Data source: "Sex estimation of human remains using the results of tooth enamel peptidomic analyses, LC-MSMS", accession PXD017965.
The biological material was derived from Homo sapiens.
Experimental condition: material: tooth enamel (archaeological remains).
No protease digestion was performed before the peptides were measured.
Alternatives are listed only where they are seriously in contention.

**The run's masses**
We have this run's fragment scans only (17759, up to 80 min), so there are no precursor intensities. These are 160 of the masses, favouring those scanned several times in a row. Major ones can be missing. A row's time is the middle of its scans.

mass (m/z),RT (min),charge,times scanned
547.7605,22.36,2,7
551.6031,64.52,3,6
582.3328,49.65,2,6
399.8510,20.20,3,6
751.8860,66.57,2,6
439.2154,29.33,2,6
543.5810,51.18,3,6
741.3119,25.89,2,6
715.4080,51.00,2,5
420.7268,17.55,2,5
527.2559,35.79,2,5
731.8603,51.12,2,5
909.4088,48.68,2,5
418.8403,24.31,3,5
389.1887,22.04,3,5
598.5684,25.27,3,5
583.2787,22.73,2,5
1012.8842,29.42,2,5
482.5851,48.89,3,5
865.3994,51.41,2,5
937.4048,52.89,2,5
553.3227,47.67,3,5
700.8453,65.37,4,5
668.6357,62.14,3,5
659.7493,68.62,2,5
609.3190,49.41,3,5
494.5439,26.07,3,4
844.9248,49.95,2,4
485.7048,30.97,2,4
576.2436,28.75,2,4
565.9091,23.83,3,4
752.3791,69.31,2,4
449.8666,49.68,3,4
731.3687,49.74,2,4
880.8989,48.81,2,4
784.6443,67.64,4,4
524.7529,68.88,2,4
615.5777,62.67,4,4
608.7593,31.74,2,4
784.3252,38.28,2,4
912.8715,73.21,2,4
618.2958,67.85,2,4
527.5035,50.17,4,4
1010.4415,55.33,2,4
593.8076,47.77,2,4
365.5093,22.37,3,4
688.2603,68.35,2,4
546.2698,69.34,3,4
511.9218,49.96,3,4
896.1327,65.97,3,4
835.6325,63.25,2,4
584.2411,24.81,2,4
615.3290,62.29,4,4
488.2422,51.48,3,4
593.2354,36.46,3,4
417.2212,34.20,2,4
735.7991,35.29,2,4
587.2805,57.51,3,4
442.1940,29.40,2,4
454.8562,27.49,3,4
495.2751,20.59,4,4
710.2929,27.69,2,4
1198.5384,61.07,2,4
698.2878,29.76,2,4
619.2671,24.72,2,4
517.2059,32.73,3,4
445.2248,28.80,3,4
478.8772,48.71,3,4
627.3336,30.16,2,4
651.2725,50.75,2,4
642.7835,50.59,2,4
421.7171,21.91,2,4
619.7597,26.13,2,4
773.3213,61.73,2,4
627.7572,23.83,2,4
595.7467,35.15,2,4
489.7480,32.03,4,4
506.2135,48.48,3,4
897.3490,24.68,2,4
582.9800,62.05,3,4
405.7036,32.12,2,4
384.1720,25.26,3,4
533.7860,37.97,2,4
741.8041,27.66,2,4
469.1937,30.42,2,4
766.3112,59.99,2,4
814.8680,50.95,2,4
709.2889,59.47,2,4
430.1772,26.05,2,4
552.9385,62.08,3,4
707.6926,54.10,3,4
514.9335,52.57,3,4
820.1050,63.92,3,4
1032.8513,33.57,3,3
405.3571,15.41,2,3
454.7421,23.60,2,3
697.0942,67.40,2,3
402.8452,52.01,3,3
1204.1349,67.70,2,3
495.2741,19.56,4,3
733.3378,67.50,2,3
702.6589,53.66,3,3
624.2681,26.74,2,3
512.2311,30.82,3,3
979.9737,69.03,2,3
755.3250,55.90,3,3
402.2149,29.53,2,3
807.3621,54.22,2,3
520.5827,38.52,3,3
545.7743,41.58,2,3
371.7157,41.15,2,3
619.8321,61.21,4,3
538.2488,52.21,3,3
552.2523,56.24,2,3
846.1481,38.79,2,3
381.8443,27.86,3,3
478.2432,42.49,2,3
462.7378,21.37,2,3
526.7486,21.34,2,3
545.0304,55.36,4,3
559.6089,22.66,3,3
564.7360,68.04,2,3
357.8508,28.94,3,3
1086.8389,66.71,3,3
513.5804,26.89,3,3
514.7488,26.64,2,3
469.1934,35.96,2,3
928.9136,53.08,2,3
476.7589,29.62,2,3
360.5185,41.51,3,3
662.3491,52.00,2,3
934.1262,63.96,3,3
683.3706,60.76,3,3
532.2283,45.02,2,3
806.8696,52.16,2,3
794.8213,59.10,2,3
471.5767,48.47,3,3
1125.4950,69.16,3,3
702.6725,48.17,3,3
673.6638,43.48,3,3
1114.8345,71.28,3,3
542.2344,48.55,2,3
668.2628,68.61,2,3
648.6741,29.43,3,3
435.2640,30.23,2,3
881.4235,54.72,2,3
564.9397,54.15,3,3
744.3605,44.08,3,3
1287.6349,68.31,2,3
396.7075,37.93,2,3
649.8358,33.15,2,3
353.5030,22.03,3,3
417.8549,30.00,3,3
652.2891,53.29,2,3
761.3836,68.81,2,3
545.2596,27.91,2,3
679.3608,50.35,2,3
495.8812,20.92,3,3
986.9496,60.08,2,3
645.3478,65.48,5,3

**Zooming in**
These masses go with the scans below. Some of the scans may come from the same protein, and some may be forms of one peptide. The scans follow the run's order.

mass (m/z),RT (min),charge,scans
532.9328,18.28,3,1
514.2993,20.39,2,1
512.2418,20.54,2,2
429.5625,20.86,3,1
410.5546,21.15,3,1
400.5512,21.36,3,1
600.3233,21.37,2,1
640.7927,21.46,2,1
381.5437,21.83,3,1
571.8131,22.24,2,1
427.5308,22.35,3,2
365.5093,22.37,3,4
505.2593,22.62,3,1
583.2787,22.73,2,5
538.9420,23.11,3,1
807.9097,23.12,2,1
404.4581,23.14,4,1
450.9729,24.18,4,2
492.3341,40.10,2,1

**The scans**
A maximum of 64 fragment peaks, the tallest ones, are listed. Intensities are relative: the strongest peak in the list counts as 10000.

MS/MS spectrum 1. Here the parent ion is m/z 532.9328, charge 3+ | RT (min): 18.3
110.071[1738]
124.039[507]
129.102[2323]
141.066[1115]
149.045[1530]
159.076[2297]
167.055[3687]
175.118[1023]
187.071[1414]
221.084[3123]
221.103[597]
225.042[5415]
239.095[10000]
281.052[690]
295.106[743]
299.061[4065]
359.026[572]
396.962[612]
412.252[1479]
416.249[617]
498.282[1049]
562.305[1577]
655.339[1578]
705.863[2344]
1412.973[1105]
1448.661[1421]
Assigned peaks: [(110.071, "immonium H"), (159.076, "a2"), (175.118, "y1"), (187.071, "b2"), (412.252, "y7^2"), (498.282, "y9^2"), (562.305, "y10^2"), (655.339, "y12^2"), (705.863, "y13^2")]
Best hit: GETGEQGDRGIKGHR
Assignment confidence: 90%
From: Collagen alpha-1(I) chain (COL1A1, P02452)

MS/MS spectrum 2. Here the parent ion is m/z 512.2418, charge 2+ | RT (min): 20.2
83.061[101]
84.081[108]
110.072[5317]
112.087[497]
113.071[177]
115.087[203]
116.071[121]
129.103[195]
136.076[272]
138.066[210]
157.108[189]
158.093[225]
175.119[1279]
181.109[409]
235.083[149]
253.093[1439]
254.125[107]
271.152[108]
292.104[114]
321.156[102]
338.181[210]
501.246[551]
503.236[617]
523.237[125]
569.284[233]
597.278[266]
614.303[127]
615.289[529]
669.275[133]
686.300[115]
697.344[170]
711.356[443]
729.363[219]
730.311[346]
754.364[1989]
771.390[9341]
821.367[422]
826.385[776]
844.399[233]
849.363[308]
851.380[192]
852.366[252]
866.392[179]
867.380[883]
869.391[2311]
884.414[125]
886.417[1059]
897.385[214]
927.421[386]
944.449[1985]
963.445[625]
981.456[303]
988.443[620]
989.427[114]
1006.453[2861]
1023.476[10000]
Assigned peaks: [(110.072, "immonium H"), (112.087, "immonium R-17"), (136.076, "immonium Y"), (157.108, "y1-18"), (158.093, "y1-17"), (175.119, "y1"), (235.083, "b2-18"), (253.093, "b2"), (271.152, "internal GGR"), (292.104, "b3-18"), (321.156, "y2-17"), (338.181, "y2"), (501.246, "y3"), (503.236, "prec-18^2"), (523.237, "b5"), (669.275, "b6-17"), (686.300, "b6"), (697.344, "y5-17"), (754.364, "y6-17"), (771.390, "y6"), (821.367, "a7"), (849.363, "b7"), (869.391, "y7-17"), (886.417, "y7"), (1023.476, "prec")]
Best hit: HDGGRYYR
Assignment confidence: 99%
From: Collagen alpha-1(I) chain (COL1A1, P02452)

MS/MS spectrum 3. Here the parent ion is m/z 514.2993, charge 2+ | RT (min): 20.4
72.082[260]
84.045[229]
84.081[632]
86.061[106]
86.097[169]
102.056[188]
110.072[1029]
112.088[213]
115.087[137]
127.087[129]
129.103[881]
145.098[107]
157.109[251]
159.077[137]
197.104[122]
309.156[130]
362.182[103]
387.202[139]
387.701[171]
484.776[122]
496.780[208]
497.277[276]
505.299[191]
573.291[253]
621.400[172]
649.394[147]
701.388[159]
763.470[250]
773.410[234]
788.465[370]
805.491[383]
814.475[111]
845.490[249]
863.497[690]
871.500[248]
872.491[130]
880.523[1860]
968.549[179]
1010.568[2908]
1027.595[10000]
Assigned peaks: [(84.081, "immonium K-17"), (86.097, "immonium L/I"), (110.072, "immonium H"), (112.088, "immonium R-17"), (197.104, "b2-17"), (362.182, "y3-17"), (505.299, "prec-18^2"), (573.291, "y5"), (621.400, "a6"), (649.394, "b6"), (701.388, "y6"), (788.465, "b7-17"), (805.491, "b7"), (814.475, "y7"), (845.490, "b8-17"), (871.500, "y8"), (1027.595, "prec")]
Best hit: RGIKGHRGF
Assignment confidence: 90%
From: Collagen alpha-1(I) chain (COL1A1, P02452) (or a close relative)

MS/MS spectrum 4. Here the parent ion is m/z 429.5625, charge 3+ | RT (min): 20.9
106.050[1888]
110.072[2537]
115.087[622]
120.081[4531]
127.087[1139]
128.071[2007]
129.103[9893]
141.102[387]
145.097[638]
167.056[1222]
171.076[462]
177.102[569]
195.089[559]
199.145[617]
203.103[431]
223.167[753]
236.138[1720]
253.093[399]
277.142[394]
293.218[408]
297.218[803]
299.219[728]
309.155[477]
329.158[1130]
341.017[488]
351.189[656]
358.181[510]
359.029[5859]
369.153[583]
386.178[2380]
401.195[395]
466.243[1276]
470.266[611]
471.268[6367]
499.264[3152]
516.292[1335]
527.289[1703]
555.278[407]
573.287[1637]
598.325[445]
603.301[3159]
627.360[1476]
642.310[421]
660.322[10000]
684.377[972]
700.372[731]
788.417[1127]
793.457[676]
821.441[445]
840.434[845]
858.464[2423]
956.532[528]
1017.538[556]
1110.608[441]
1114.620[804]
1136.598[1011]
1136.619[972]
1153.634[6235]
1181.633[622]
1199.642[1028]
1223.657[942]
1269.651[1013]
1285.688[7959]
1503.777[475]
Assigned peaks: [(106.050, "y1"), (110.072, "immonium H"), (120.081, "immonium F"), (329.158, "b3"), (351.189, "internal GHR"), (358.181, "a4"), (369.153, "b4-17"), (386.178, "b4"), (466.243, "y4"), (471.268, "a5"), (499.264, "b5"), (603.301, "y5"), (627.360, "b6"), (642.310, "y6-18"), (660.322, "y6"), (684.377, "b7"), (788.417, "y7"), (821.441, "b8"), (1017.538, "b10-17"), (1114.620, "y10"), (1153.634, "a11"), (1181.633, "b11")]
Best hit: GDRGIKGHRGFS
Assignment confidence: 99%
From: Collagen alpha-1(I) chain (COL1A1, P02452)

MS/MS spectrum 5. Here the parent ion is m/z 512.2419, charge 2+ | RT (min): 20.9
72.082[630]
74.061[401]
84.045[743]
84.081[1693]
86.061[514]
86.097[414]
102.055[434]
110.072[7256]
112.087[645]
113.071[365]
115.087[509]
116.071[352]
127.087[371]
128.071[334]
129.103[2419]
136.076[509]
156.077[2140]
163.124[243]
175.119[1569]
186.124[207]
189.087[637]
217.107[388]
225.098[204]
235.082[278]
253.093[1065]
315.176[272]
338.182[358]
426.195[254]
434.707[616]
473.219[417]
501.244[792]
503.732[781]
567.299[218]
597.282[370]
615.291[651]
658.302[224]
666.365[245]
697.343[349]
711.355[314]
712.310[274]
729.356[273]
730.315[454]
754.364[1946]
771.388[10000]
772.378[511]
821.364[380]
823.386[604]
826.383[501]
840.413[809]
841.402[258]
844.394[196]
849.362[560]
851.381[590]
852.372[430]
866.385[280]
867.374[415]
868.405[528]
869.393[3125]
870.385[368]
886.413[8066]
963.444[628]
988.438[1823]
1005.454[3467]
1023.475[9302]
The same precursor as scan 2. Shared peaks include that scan's b2, b7, y1, y2, y3, y6 and y7.
Assigned peaks: [(110.072, "immonium H"), (112.087, "immonium R-17"), (136.076, "immonium Y"), (175.119, "y1"), (225.098, "a2"), (235.082, "b2-18"), (253.093, "b2"), (338.182, "y2"), (434.707, "y7-18^2"), (501.244, "y3"), (503.732, "prec-17^2"), (697.343, "y5-17"), (754.364, "y6-17"), (771.388, "y6"), (821.364, "a7"), (849.362, "b7"), (868.405, "y7-18"), (869.393, "y7-17"), (886.413, "y7"), (1023.475, "prec")]
Best hit: HDGGRYYR
Assignment confidence: 99%
From: Collagen alpha-1(I) chain (COL1A1, P02452)

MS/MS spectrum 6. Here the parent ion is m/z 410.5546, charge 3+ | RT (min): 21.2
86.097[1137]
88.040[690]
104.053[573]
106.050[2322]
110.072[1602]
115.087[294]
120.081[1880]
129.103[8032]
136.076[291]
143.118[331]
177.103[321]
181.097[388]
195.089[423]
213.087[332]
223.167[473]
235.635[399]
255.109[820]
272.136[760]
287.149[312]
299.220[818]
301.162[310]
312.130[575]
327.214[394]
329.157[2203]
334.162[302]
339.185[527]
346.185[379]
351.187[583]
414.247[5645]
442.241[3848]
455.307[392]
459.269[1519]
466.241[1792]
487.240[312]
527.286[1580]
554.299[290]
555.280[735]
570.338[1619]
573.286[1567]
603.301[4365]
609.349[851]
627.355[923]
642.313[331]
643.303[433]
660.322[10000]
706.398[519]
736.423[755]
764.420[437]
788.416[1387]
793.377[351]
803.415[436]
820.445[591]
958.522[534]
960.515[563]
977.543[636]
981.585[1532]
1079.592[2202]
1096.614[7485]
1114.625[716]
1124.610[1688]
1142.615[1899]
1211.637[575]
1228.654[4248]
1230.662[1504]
Compared with scan 4, this peptide measures about 57.02 Da lighter. Recurring here: scan 4's y1, y4, y5, y6, y7 and y10. Shifted by that mass: scan 4's b3 to 272.136 (b2 here), b4 to 329.157 (b3 here), b5 to 442.241 (b4 here), b6 to 570.338 (b5 here), b7 to 627.355 (b6 here).
Assigned peaks: [(86.097, "immonium L/I"), (88.040, "a1"), (106.050, "y1"), (110.072, "immonium H"), (120.081, "immonium F"), (195.089, "internal GH"), (255.109, "b2-17"), (272.136, "b2"), (301.162, "a3"), (312.130, "b3-17"), (327.214, "internal RGI"), (329.157, "b3"), (351.187, "internal GHR"), (414.247, "a4"), (442.241, "b4"), (455.307, "internal RGIK"), (466.241, "y4"), (554.299, "b10-17^2"), (570.338, "b5"), (603.301, "y5"), (609.349, "b6-18"), (627.355, "b6"), (642.313, "y6-18"), (660.322, "y6"), (736.423, "a7"), (764.420, "b7"), (788.416, "y7"), (958.522, "y9"), (960.515, "b9-17"), (977.543, "b9"), (1096.614, "y10-18"), (1114.625, "y10"), (1124.610, "b10")]
Best hit: DRGIKGHRGFS
Assignment confidence: 99%
From: Collagen alpha-1(I) chain (COL1A1, P02452)

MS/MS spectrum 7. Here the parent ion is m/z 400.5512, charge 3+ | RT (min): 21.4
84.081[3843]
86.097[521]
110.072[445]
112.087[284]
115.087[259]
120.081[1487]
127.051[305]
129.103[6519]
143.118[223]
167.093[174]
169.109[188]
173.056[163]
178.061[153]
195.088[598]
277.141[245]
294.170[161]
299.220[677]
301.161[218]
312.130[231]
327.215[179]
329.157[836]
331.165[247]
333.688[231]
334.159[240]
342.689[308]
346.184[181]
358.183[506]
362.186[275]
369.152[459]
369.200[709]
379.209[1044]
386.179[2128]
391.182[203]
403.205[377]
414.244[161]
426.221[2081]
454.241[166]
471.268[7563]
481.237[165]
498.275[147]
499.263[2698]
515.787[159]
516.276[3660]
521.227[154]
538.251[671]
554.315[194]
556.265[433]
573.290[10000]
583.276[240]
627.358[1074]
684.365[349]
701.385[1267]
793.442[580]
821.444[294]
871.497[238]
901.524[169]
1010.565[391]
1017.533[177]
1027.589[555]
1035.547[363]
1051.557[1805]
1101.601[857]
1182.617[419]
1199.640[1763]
Relative to scan 4, this peptide measures about 87.03 Da lighter. The peaks in common include scan 4's b3, b4, b5, b6 and b8. Shifted by that mass: scan 4's y4 to 379.209 (y3 here), y6 to 573.290 (y5 here), y7 to 701.385 (y6 here), y10 to 1027.589 (y9 here).
Assigned peaks: [(84.081, "immonium K-17"), (86.097, "immonium L/I"), (110.072, "immonium H"), (112.087, "immonium R-17"), (120.081, "immonium F"), (167.093, "internal GH-28"), (173.056, "b2"), (195.088, "internal GH"), (294.170, "internal HR"), (301.161, "a3"), (312.130, "b3-17"), (327.215, "internal RGI"), (329.157, "b3"), (333.688, "b7-18^2"), (358.183, "a4"), (362.186, "y3-17"), (369.152, "b4-17"), (379.209, "y3"), (386.179, "b4"), (471.268, "a5"), (499.263, "b5"), (556.265, "y5-17"), (573.290, "y5"), (627.358, "b6"), (684.365, "y6-17"), (701.385, "y6"), (793.442, "a8"), (821.444, "b8"), (871.497, "y8"), (1010.565, "y9-17"), (1017.533, "b10-17"), (1027.589, "y9"), (1199.640, "prec")]
Best hit: GDRGIKGHRGF
Assignment confidence: 99%
From: Collagen alpha-1(I) chain (COL1A1, P02452)

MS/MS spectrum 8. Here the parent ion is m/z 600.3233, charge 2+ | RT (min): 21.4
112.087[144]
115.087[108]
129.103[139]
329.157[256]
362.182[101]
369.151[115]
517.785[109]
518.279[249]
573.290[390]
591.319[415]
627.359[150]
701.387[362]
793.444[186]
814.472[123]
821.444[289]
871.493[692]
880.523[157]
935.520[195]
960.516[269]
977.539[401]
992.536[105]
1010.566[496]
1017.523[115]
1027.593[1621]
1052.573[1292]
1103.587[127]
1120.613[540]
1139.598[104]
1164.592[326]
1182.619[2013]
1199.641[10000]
Same neutral mass as scan 7, in a different charge state and at about the same time. The peaks in common include scan 7's b3, b6, b8, y5, y6, y8 and y9.
Assigned peaks: [(112.087, "immonium R-17"), (329.157, "b3"), (362.182, "y3-17"), (369.151, "b4-17"), (517.785, "b10^2"), (573.290, "y5"), (591.319, "prec-18^2"), (627.359, "b6"), (701.387, "y6"), (793.444, "a8"), (814.472, "y7"), (821.444, "b8"), (871.493, "y8"), (960.516, "b9-17"), (977.539, "b9"), (1010.566, "y9-17"), (1027.593, "y9"), (1199.641, "prec")]
Best hit: GDRGIKGHRGF
Assignment confidence: 99%
From: Collagen alpha-1(I) chain (COL1A1, P02452)

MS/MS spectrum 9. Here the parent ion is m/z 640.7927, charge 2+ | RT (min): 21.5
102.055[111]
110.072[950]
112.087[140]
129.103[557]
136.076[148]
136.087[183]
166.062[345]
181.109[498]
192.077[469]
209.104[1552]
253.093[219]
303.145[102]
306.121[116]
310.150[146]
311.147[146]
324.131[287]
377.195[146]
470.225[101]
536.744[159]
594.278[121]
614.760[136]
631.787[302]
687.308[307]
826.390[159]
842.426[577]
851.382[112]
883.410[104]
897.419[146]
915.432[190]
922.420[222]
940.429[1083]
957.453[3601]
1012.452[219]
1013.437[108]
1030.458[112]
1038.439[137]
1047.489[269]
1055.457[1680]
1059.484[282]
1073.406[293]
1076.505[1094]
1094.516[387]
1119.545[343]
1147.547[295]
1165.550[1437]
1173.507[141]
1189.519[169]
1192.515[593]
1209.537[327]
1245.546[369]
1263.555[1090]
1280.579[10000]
Assigned peaks: [(110.072, "immonium H"), (112.087, "immonium R-17"), (136.076, "immonium Y"), (181.109, "a2"), (209.104, "b2"), (253.093, "internal HD"), (306.121, "b3-18"), (324.131, "b3"), (377.195, "internal GRY"), (470.225, "y8-18^2"), (536.744, "y9^2"), (594.278, "b6"), (631.787, "prec-18^2"), (687.308, "y5"), (826.390, "y6-17"), (883.410, "y7-17"), (940.429, "y8-17"), (957.453, "y8"), (1055.457, "y9-17"), (1059.484, "b9-17"), (1076.505, "b9"), (1119.545, "a10"), (1147.547, "b10"), (1192.515, "y10-17"), (1209.537, "y10"), (1280.579, "prec")]
Best hit: AHDGGRYYRAD
Assignment confidence: 99%
From: Collagen alpha-1(I) chain (COL1A1, P02452)

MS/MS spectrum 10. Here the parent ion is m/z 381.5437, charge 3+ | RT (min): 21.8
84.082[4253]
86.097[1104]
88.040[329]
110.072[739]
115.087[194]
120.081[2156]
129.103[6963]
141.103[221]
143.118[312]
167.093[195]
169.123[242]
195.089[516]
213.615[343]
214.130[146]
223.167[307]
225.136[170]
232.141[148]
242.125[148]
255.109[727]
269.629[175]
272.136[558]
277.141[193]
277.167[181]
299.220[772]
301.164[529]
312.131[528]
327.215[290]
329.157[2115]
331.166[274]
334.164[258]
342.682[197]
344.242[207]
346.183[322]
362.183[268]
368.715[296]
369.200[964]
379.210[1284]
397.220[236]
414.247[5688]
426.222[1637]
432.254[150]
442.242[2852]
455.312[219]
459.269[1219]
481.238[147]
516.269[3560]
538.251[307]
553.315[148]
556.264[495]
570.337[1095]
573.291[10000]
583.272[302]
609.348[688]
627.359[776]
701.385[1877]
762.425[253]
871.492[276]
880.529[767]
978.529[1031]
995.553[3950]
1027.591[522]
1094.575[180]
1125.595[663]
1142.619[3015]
Against scan 7, the neutral mass is about 57.02 Da lighter. Shared peaks include that scan's y3, y5, y6, y8 and y9. Shifted by that mass: scan 7's b3 to 272.136 (b2 here), b4 to 329.157 (b3 here), b5 to 442.242 (b4 here), b6 to 570.337 (b5 here).
Assigned peaks: [(84.082, "immonium K-17"), (86.097, "immonium L/I"), (88.040, "a1"), (110.072, "immonium H"), (120.081, "immonium F"), (167.093, "internal GH-28"), (195.089, "internal GH"), (214.130, "internal RG"), (255.109, "b2-17"), (272.136, "b2"), (301.164, "a3"), (312.131, "b3-17"), (327.215, "internal RGI"), (329.157, "b3"), (342.682, "y6-17^2"), (362.183, "y3-17"), (379.210, "y3"), (414.247, "a4"), (442.242, "b4"), (455.312, "internal RGIK"), (516.269, "y4"), (553.315, "b5-17"), (556.264, "y5-17"), (570.337, "b5"), (573.291, "y5"), (609.348, "b6-18"), (627.359, "b6"), (701.385, "y6"), (871.492, "y8"), (1027.591, "y9"), (1142.619, "prec")]
Best hit: DRGIKGHRGF
Assignment confidence: 99%
From: Collagen alpha-1(I) chain (COL1A1, P02452)

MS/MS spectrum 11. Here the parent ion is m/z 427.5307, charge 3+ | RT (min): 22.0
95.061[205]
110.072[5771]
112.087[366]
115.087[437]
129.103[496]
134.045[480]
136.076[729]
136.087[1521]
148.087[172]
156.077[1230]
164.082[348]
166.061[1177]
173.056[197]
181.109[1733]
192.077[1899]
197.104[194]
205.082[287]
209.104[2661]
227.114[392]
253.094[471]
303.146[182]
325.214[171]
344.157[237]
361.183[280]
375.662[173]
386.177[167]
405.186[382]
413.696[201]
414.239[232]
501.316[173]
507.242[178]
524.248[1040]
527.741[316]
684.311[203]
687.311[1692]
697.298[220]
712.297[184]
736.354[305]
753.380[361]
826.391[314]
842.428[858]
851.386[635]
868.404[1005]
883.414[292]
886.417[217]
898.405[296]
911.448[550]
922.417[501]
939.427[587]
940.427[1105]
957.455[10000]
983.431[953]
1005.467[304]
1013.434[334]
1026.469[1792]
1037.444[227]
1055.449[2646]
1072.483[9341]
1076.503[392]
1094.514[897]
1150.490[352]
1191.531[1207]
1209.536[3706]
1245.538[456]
Same neutral mass as scan 9, in a different charge state. Shared peaks include scan 9's b2, b9, y5, y8 and y10.
Assigned peaks: [(110.072, "immonium H"), (112.087, "immonium R-17"), (134.045, "y1"), (136.076, "immonium Y"), (173.056, "internal DG"), (181.109, "a2"), (205.082, "y2"), (209.104, "b2"), (253.094, "internal HD"), (344.157, "y5^2"), (361.183, "y3"), (386.177, "internal DGGR"), (413.696, "y6-17^2"), (524.248, "y4"), (527.741, "y9-18^2"), (687.311, "y5"), (826.391, "y6-17"), (883.414, "y7-17"), (940.427, "y8-17"), (957.455, "y8"), (1055.449, "y9-17"), (1072.483, "y9"), (1076.503, "b9"), (1191.531, "y10-18"), (1209.536, "y10")]
Best hit: AHDGGRYYRAD
Assignment confidence: 99%
From: Collagen alpha-1(I) chain (COL1A1, P02452)

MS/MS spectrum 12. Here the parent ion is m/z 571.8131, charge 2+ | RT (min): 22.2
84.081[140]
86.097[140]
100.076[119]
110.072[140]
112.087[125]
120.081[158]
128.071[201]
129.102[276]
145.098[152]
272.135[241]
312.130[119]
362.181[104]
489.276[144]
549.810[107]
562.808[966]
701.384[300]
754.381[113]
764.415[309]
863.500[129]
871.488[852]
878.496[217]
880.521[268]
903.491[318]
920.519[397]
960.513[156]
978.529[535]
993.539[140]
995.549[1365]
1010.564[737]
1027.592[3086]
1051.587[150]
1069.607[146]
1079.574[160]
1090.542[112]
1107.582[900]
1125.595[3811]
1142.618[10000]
The same neutral mass as scan 10, in a different charge state and at about the same time. The peaks in common include that scan's b2, y6, y8 and y9.
Assigned peaks: [(84.081, "immonium K-17"), (86.097, "immonium L/I"), (110.072, "immonium H"), (112.087, "immonium R-17"), (120.081, "immonium F"), (272.135, "b2"), (312.130, "b3-17"), (362.181, "y3-17"), (489.276, "b9^2"), (562.808, "prec-18^2"), (701.384, "y6"), (764.415, "b7"), (871.488, "y8"), (903.491, "b8-17"), (920.519, "b8"), (960.513, "b9-17"), (1010.564, "y9-17"), (1027.592, "y9"), (1142.618, "prec")]
Best hit: DRGIKGHRGF
Assignment confidence: 99%
From: Collagen alpha-1(I) chain (COL1A1, P02452)

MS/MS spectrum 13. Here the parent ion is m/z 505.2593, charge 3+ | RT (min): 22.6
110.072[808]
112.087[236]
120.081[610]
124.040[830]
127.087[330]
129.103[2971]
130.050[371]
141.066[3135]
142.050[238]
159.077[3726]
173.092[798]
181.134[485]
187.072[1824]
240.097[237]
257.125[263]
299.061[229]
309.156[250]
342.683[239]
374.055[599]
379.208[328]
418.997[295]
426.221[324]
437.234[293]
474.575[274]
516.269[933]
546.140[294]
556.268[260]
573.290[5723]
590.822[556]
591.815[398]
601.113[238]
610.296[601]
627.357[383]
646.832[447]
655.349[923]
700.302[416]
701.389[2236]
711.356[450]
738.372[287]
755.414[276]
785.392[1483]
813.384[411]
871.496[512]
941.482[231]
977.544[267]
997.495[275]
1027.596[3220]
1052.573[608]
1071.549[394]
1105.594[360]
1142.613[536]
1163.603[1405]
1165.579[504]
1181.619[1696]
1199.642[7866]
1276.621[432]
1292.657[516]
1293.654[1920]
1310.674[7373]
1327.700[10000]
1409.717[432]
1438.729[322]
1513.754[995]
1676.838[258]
Against scan 8, the neutral mass is about 314.12 Da heavier. Recurring here: that scan's y5, y6, y8 and y9. Shifted by that mass: that scan's b6 to 941.482 (b9 here).
Assigned peaks: [(110.072, "immonium H"), (112.087, "immonium R-17"), (120.081, "immonium F"), (159.077, "a2"), (187.072, "b2"), (342.683, "y6-17^2"), (379.208, "y3"), (516.269, "y4"), (556.268, "y5-17"), (573.290, "y5"), (591.815, "y11-17^2"), (655.349, "y12-18^2"), (700.302, "b7"), (701.389, "y6"), (785.392, "a8"), (813.384, "b8"), (871.496, "y8"), (941.482, "b9"), (1027.596, "y9"), (1142.613, "y10"), (1199.642, "y11"), (1310.674, "y12-17"), (1327.700, "y12"), (1438.729, "y13-18")]
Best hit: GEQGDRGIKGHRGF
Assignment confidence: 99%
From: Collagen alpha-1(I) chain (COL1A1, P02452)

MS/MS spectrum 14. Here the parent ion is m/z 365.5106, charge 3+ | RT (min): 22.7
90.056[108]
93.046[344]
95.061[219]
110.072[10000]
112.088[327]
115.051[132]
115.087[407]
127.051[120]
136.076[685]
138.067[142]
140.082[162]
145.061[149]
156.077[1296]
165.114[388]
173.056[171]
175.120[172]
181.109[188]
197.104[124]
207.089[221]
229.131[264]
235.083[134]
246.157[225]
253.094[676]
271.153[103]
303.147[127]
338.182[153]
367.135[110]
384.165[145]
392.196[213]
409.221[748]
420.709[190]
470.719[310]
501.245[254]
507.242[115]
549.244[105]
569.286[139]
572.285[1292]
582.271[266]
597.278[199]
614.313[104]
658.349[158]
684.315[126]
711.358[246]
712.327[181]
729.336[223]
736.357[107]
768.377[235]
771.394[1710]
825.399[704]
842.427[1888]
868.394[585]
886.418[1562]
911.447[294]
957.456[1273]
Against scan 5, the neutral mass is about 71.04 Da heavier. The peaks in common include scan 5's b2. Shifted by that mass: scan 5's y1 to 246.157 (y2 here), y2 to 409.221 (y3 here), y3 to 572.285 (y4 here), y6 to 842.427 (y7 here), y7 to 957.456 (y8 here).
Assigned peaks: [(90.056, "y1"), (110.072, "immonium H"), (112.088, "immonium R-17"), (115.051, "internal GG"), (127.051, "b2^2"), (136.076, "immonium Y"), (145.061, "internal DG-28"), (173.056, "internal DG"), (229.131, "y2-17"), (235.083, "b2-18"), (246.157, "y2"), (253.094, "b2"), (271.153, "internal GGR"), (367.135, "b4"), (392.196, "y3-17"), (409.221, "y3"), (470.719, "y8-17^2"), (572.285, "y4"), (711.358, "y5-17"), (768.377, "y6-17"), (825.399, "y7-17"), (842.427, "y7"), (957.456, "y8")]
Best hit: HDGGRYYRA
Assignment confidence: 99%
From: Collagen alpha-1(I) chain (COL1A1, P02452)

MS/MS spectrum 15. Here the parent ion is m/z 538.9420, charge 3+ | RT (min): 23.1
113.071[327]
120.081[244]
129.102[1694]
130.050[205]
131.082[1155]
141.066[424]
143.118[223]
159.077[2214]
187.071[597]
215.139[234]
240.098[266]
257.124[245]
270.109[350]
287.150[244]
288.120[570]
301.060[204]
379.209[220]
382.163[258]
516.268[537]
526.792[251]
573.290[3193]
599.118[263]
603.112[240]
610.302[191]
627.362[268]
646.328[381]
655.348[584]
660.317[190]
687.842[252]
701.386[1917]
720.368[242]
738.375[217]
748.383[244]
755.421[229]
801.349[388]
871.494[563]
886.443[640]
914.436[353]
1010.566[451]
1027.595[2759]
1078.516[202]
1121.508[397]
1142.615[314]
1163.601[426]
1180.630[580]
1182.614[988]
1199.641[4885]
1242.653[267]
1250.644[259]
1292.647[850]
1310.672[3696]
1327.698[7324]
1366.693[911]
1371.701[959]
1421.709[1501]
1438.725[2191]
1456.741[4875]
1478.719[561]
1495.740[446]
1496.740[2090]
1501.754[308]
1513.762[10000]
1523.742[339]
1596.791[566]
Relative to scan 13, this peptide measures about 101.05 Da heavier. Shared peaks include scan 13's y4, y5, y6, y8, y9, y10, y11 and y12. Shifted by that mass: that scan's b2 to 288.120 (b3 here), b7 to 801.349 (b8 here), b8 to 914.436 (b9 here).
Assigned peaks: [(120.081, "immonium F"), (131.082, "a2"), (141.066, "b2-18"), (159.077, "b2"), (187.071, "internal GE"), (270.109, "b3-18"), (287.150, "y5^2"), (288.120, "b3"), (379.209, "y3"), (516.268, "y4"), (573.290, "y5"), (655.348, "y12-18^2"), (701.386, "y6"), (720.368, "y13-17^2"), (748.383, "y14-18^2"), (801.349, "b8"), (871.494, "y8"), (886.443, "a9"), (914.436, "b9"), (1010.566, "y9-17"), (1027.595, "y9"), (1142.615, "y10"), (1182.614, "y11-17"), (1199.641, "y11"), (1310.672, "y12-17"), (1327.698, "y12"), (1438.725, "y13-18"), (1456.741, "y13"), (1496.740, "y14-17"), (1513.762, "y14")]
Best hit: TGEQGDRGIKGHRGF
Assignment confidence: 99%
From: Collagen alpha-1(I) chain (COL1A1, P02452)

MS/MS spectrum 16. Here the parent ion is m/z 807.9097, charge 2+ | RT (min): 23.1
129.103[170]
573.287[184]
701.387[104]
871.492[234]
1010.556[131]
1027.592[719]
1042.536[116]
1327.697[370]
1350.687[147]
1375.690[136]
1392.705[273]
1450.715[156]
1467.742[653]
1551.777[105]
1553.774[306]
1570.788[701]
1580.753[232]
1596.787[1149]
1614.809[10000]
Same neutral mass as scan 15, at another charge and at about the same time. The peaks in common include that scan's y5, y6, y8, y9 and y12.
Assigned peaks: [(573.287, "y5"), (701.387, "y6"), (871.492, "y8"), (1010.556, "y9-17"), (1027.592, "y9"), (1042.536, "b10"), (1327.697, "y12"), (1375.690, "b13-17"), (1392.705, "b13"), (1614.809, "prec")]
Best hit: TGEQGDRGIKGHRGF
Assignment confidence: 90%
From: Collagen alpha-1(I) chain (COL1A1, P02452)

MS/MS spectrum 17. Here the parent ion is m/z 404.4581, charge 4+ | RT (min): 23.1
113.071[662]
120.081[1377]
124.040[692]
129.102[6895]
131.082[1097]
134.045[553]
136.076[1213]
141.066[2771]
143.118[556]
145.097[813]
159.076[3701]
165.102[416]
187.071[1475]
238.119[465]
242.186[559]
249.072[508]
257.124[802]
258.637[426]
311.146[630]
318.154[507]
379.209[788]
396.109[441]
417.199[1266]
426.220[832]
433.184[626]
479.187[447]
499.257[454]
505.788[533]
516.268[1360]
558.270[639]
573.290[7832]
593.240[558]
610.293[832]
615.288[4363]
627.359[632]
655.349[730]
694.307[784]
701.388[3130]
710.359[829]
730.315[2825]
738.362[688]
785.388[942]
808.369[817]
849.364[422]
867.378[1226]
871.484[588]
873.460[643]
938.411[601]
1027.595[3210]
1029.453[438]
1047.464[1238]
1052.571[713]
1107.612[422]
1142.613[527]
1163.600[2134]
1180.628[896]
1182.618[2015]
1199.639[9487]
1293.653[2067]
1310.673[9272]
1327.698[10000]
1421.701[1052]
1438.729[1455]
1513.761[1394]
The same neutral mass as scan 15, in a different charge state and at about the same time. Recurring here: scan 15's y5, y6, y8, y9, y10, y11, y12 and y14.
Assigned peaks: [(120.081, "immonium F"), (131.082, "a2"), (141.066, "b2-18"), (159.076, "b2"), (187.071, "internal GE"), (242.186, "internal IK"), (258.637, "y4^2"), (379.209, "y3"), (505.788, "y9-17^2"), (516.268, "y4"), (573.290, "y5"), (610.293, "b12-17^2"), (655.349, "y12-18^2"), (701.388, "y6"), (871.484, "y8"), (1027.595, "y9"), (1142.613, "y10"), (1182.618, "y11-17"), (1199.639, "y11"), (1310.673, "y12-17"), (1327.698, "y12"), (1438.729, "y13-18"), (1513.761, "y14")]
Best hit: TGEQGDRGIKGHRGF
Assignment confidence: 99%
From: Collagen alpha-1(I) chain (COL1A1, P02452)

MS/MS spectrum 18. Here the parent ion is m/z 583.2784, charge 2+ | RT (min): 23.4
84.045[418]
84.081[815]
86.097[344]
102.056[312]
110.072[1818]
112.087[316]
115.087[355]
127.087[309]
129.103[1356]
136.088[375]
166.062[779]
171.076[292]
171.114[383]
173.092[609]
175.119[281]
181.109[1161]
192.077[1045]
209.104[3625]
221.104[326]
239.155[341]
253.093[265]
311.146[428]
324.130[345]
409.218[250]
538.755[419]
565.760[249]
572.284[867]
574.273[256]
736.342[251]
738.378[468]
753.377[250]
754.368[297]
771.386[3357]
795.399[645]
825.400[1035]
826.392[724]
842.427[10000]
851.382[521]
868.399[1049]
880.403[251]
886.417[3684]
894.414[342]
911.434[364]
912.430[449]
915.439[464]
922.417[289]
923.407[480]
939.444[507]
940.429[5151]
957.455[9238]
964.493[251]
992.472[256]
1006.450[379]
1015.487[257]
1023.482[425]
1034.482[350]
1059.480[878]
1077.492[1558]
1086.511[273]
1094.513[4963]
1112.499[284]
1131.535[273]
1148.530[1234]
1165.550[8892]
Compared with scan 14, the neutral mass is about 71.03 Da heavier. Shared peaks include scan 14's y3, y4, y7 and y8. Moved by the same mass: scan 14's b2 to 324.130 (b3 here).
Assigned peaks: [(110.072, "immonium H"), (112.087, "immonium R-17"), (181.109, "a2"), (209.104, "b2"), (253.093, "internal HD"), (324.130, "b3"), (409.218, "y3"), (538.755, "b9^2"), (572.284, "y4"), (574.273, "prec-18^2"), (825.400, "y7-17"), (842.427, "y7"), (939.444, "y8-18"), (940.429, "y8-17"), (957.455, "y8"), (1059.480, "b9-17"), (1077.492, "y9-17"), (1094.513, "y9"), (1165.550, "prec")]
Best hit: AHDGGRYYRA
Assignment confidence: 99%
From: Collagen alpha-1(I) chain (COL1A1, P02452)

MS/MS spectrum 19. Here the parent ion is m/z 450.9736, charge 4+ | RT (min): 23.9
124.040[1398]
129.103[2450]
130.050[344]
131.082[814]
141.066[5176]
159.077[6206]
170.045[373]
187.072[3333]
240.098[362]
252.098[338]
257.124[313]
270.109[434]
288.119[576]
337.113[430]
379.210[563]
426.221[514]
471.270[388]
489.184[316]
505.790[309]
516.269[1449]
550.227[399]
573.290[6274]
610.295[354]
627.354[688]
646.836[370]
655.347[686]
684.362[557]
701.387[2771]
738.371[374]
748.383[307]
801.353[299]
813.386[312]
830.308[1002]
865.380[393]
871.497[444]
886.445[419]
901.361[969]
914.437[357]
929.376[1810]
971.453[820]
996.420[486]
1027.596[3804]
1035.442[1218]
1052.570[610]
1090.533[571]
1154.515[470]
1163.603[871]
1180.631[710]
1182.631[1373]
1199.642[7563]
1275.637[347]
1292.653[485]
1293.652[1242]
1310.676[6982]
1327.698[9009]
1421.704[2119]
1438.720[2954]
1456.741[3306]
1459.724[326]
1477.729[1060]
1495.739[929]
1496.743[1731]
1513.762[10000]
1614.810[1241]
Compared with scan 16, the neutral mass is about 186.06 Da heavier. The peaks in common include that scan's y5, y6, y8, y9 and y12.
Assigned peaks: [(159.077, "a2"), (187.072, "b2"), (270.109, "b3-18"), (288.119, "b3"), (379.210, "y3"), (505.790, "y9-17^2"), (516.269, "y4"), (573.290, "y5"), (655.347, "y12-18^2"), (684.362, "y6-17"), (701.387, "y6"), (748.383, "y14-18^2"), (871.497, "y8"), (1027.596, "y9"), (1199.642, "y11"), (1310.676, "y12-17"), (1327.698, "y12"), (1438.720, "y13-18"), (1456.741, "y13"), (1496.743, "y14-17"), (1513.762, "y14"), (1614.810, "y15")]
Best hit: GETGEQGDRGIKGHRGF
Assignment confidence: 99%
From: Collagen alpha-1(I) chain (COL1A1, P02452)

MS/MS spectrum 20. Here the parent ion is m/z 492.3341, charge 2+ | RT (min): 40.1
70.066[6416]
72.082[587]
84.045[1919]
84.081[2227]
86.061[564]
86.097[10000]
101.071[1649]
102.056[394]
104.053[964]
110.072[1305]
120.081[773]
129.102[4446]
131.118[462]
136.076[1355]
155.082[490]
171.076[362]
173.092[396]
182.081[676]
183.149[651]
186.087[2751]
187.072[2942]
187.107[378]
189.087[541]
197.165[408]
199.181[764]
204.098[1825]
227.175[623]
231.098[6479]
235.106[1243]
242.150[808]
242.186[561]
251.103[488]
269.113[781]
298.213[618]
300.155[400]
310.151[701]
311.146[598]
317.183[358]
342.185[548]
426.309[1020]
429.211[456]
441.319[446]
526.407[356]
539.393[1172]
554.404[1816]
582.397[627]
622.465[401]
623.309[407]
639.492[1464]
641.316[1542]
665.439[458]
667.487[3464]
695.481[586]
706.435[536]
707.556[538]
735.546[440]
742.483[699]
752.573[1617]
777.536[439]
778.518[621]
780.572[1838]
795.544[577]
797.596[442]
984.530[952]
Assigned peaks: [(84.045, "immonium Q-17"), (84.081, "immonium K-17"), (86.097, "immonium L/I"), (101.071, "immonium Q"), (186.087, "y2-18"), (187.072, "y2-17"), (204.098, "y2"), (242.186, "b2"), (298.213, "internal ALL"), (300.155, "y3-17"), (317.183, "y3"), (426.309, "internal KALL"), (441.319, "b4"), (526.407, "a5"), (554.404, "b5"), (639.492, "a6"), (667.487, "b6"), (742.483, "y7"), (752.573, "a7"), (780.572, "b7")]
Best hit: LKKALLLQG
Assignment confidence: 85%
From: Collagen alpha-1(I) chain (COL1A1, P02452) (or a close relative)

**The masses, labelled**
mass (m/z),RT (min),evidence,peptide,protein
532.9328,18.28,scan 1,GETGEQGDRGIKGHR,COL1A1
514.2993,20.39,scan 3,RGIKGHRGF,COL1A1 (or a close relative)
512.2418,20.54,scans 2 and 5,HDGGRYYR,COL1A1
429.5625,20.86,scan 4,GDRGIKGHRGFS,COL1A1
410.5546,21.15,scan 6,DRGIKGHRGFS,COL1A1
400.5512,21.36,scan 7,GDRGIKGHRGF,COL1A1
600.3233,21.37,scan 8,GDRGIKGHRGF,COL1A1
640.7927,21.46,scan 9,AHDGGRYYRAD,COL1A1
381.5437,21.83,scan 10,DRGIKGHRGF,COL1A1
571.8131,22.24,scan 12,DRGIKGHRGF,COL1A1
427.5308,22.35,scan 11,AHDGGRYYRAD,COL1A1
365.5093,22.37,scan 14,HDGGRYYRA,COL1A1
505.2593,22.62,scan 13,GEQGDRGIKGHRGF,COL1A1
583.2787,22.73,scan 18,AHDGGRYYRA,COL1A1
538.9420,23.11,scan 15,TGEQGDRGIKGHRGF,COL1A1
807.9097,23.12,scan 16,TGEQGDRGIKGHRGF,COL1A1
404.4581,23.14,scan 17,TGEQGDRGIKGHRGF,COL1A1
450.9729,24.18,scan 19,GETGEQGDRGIKGHRGF,COL1A1
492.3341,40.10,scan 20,LKKALLLQG,COL1A1 (or a close relative)

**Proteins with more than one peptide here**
- Scans 1, 2, 3, 4, 5, 6, 7, 8, 9, 10, 11, 12, 13, 14, 15, 16, 17, 18, 19 and 20: 14 peptides of Collagen alpha-1(I) chain (COL1A1, P02452). These scans cover residues 1097-1114, 1209-1219 and 1384-1392 of its 1464 residues. 2 of the peptides could also come from a close relative.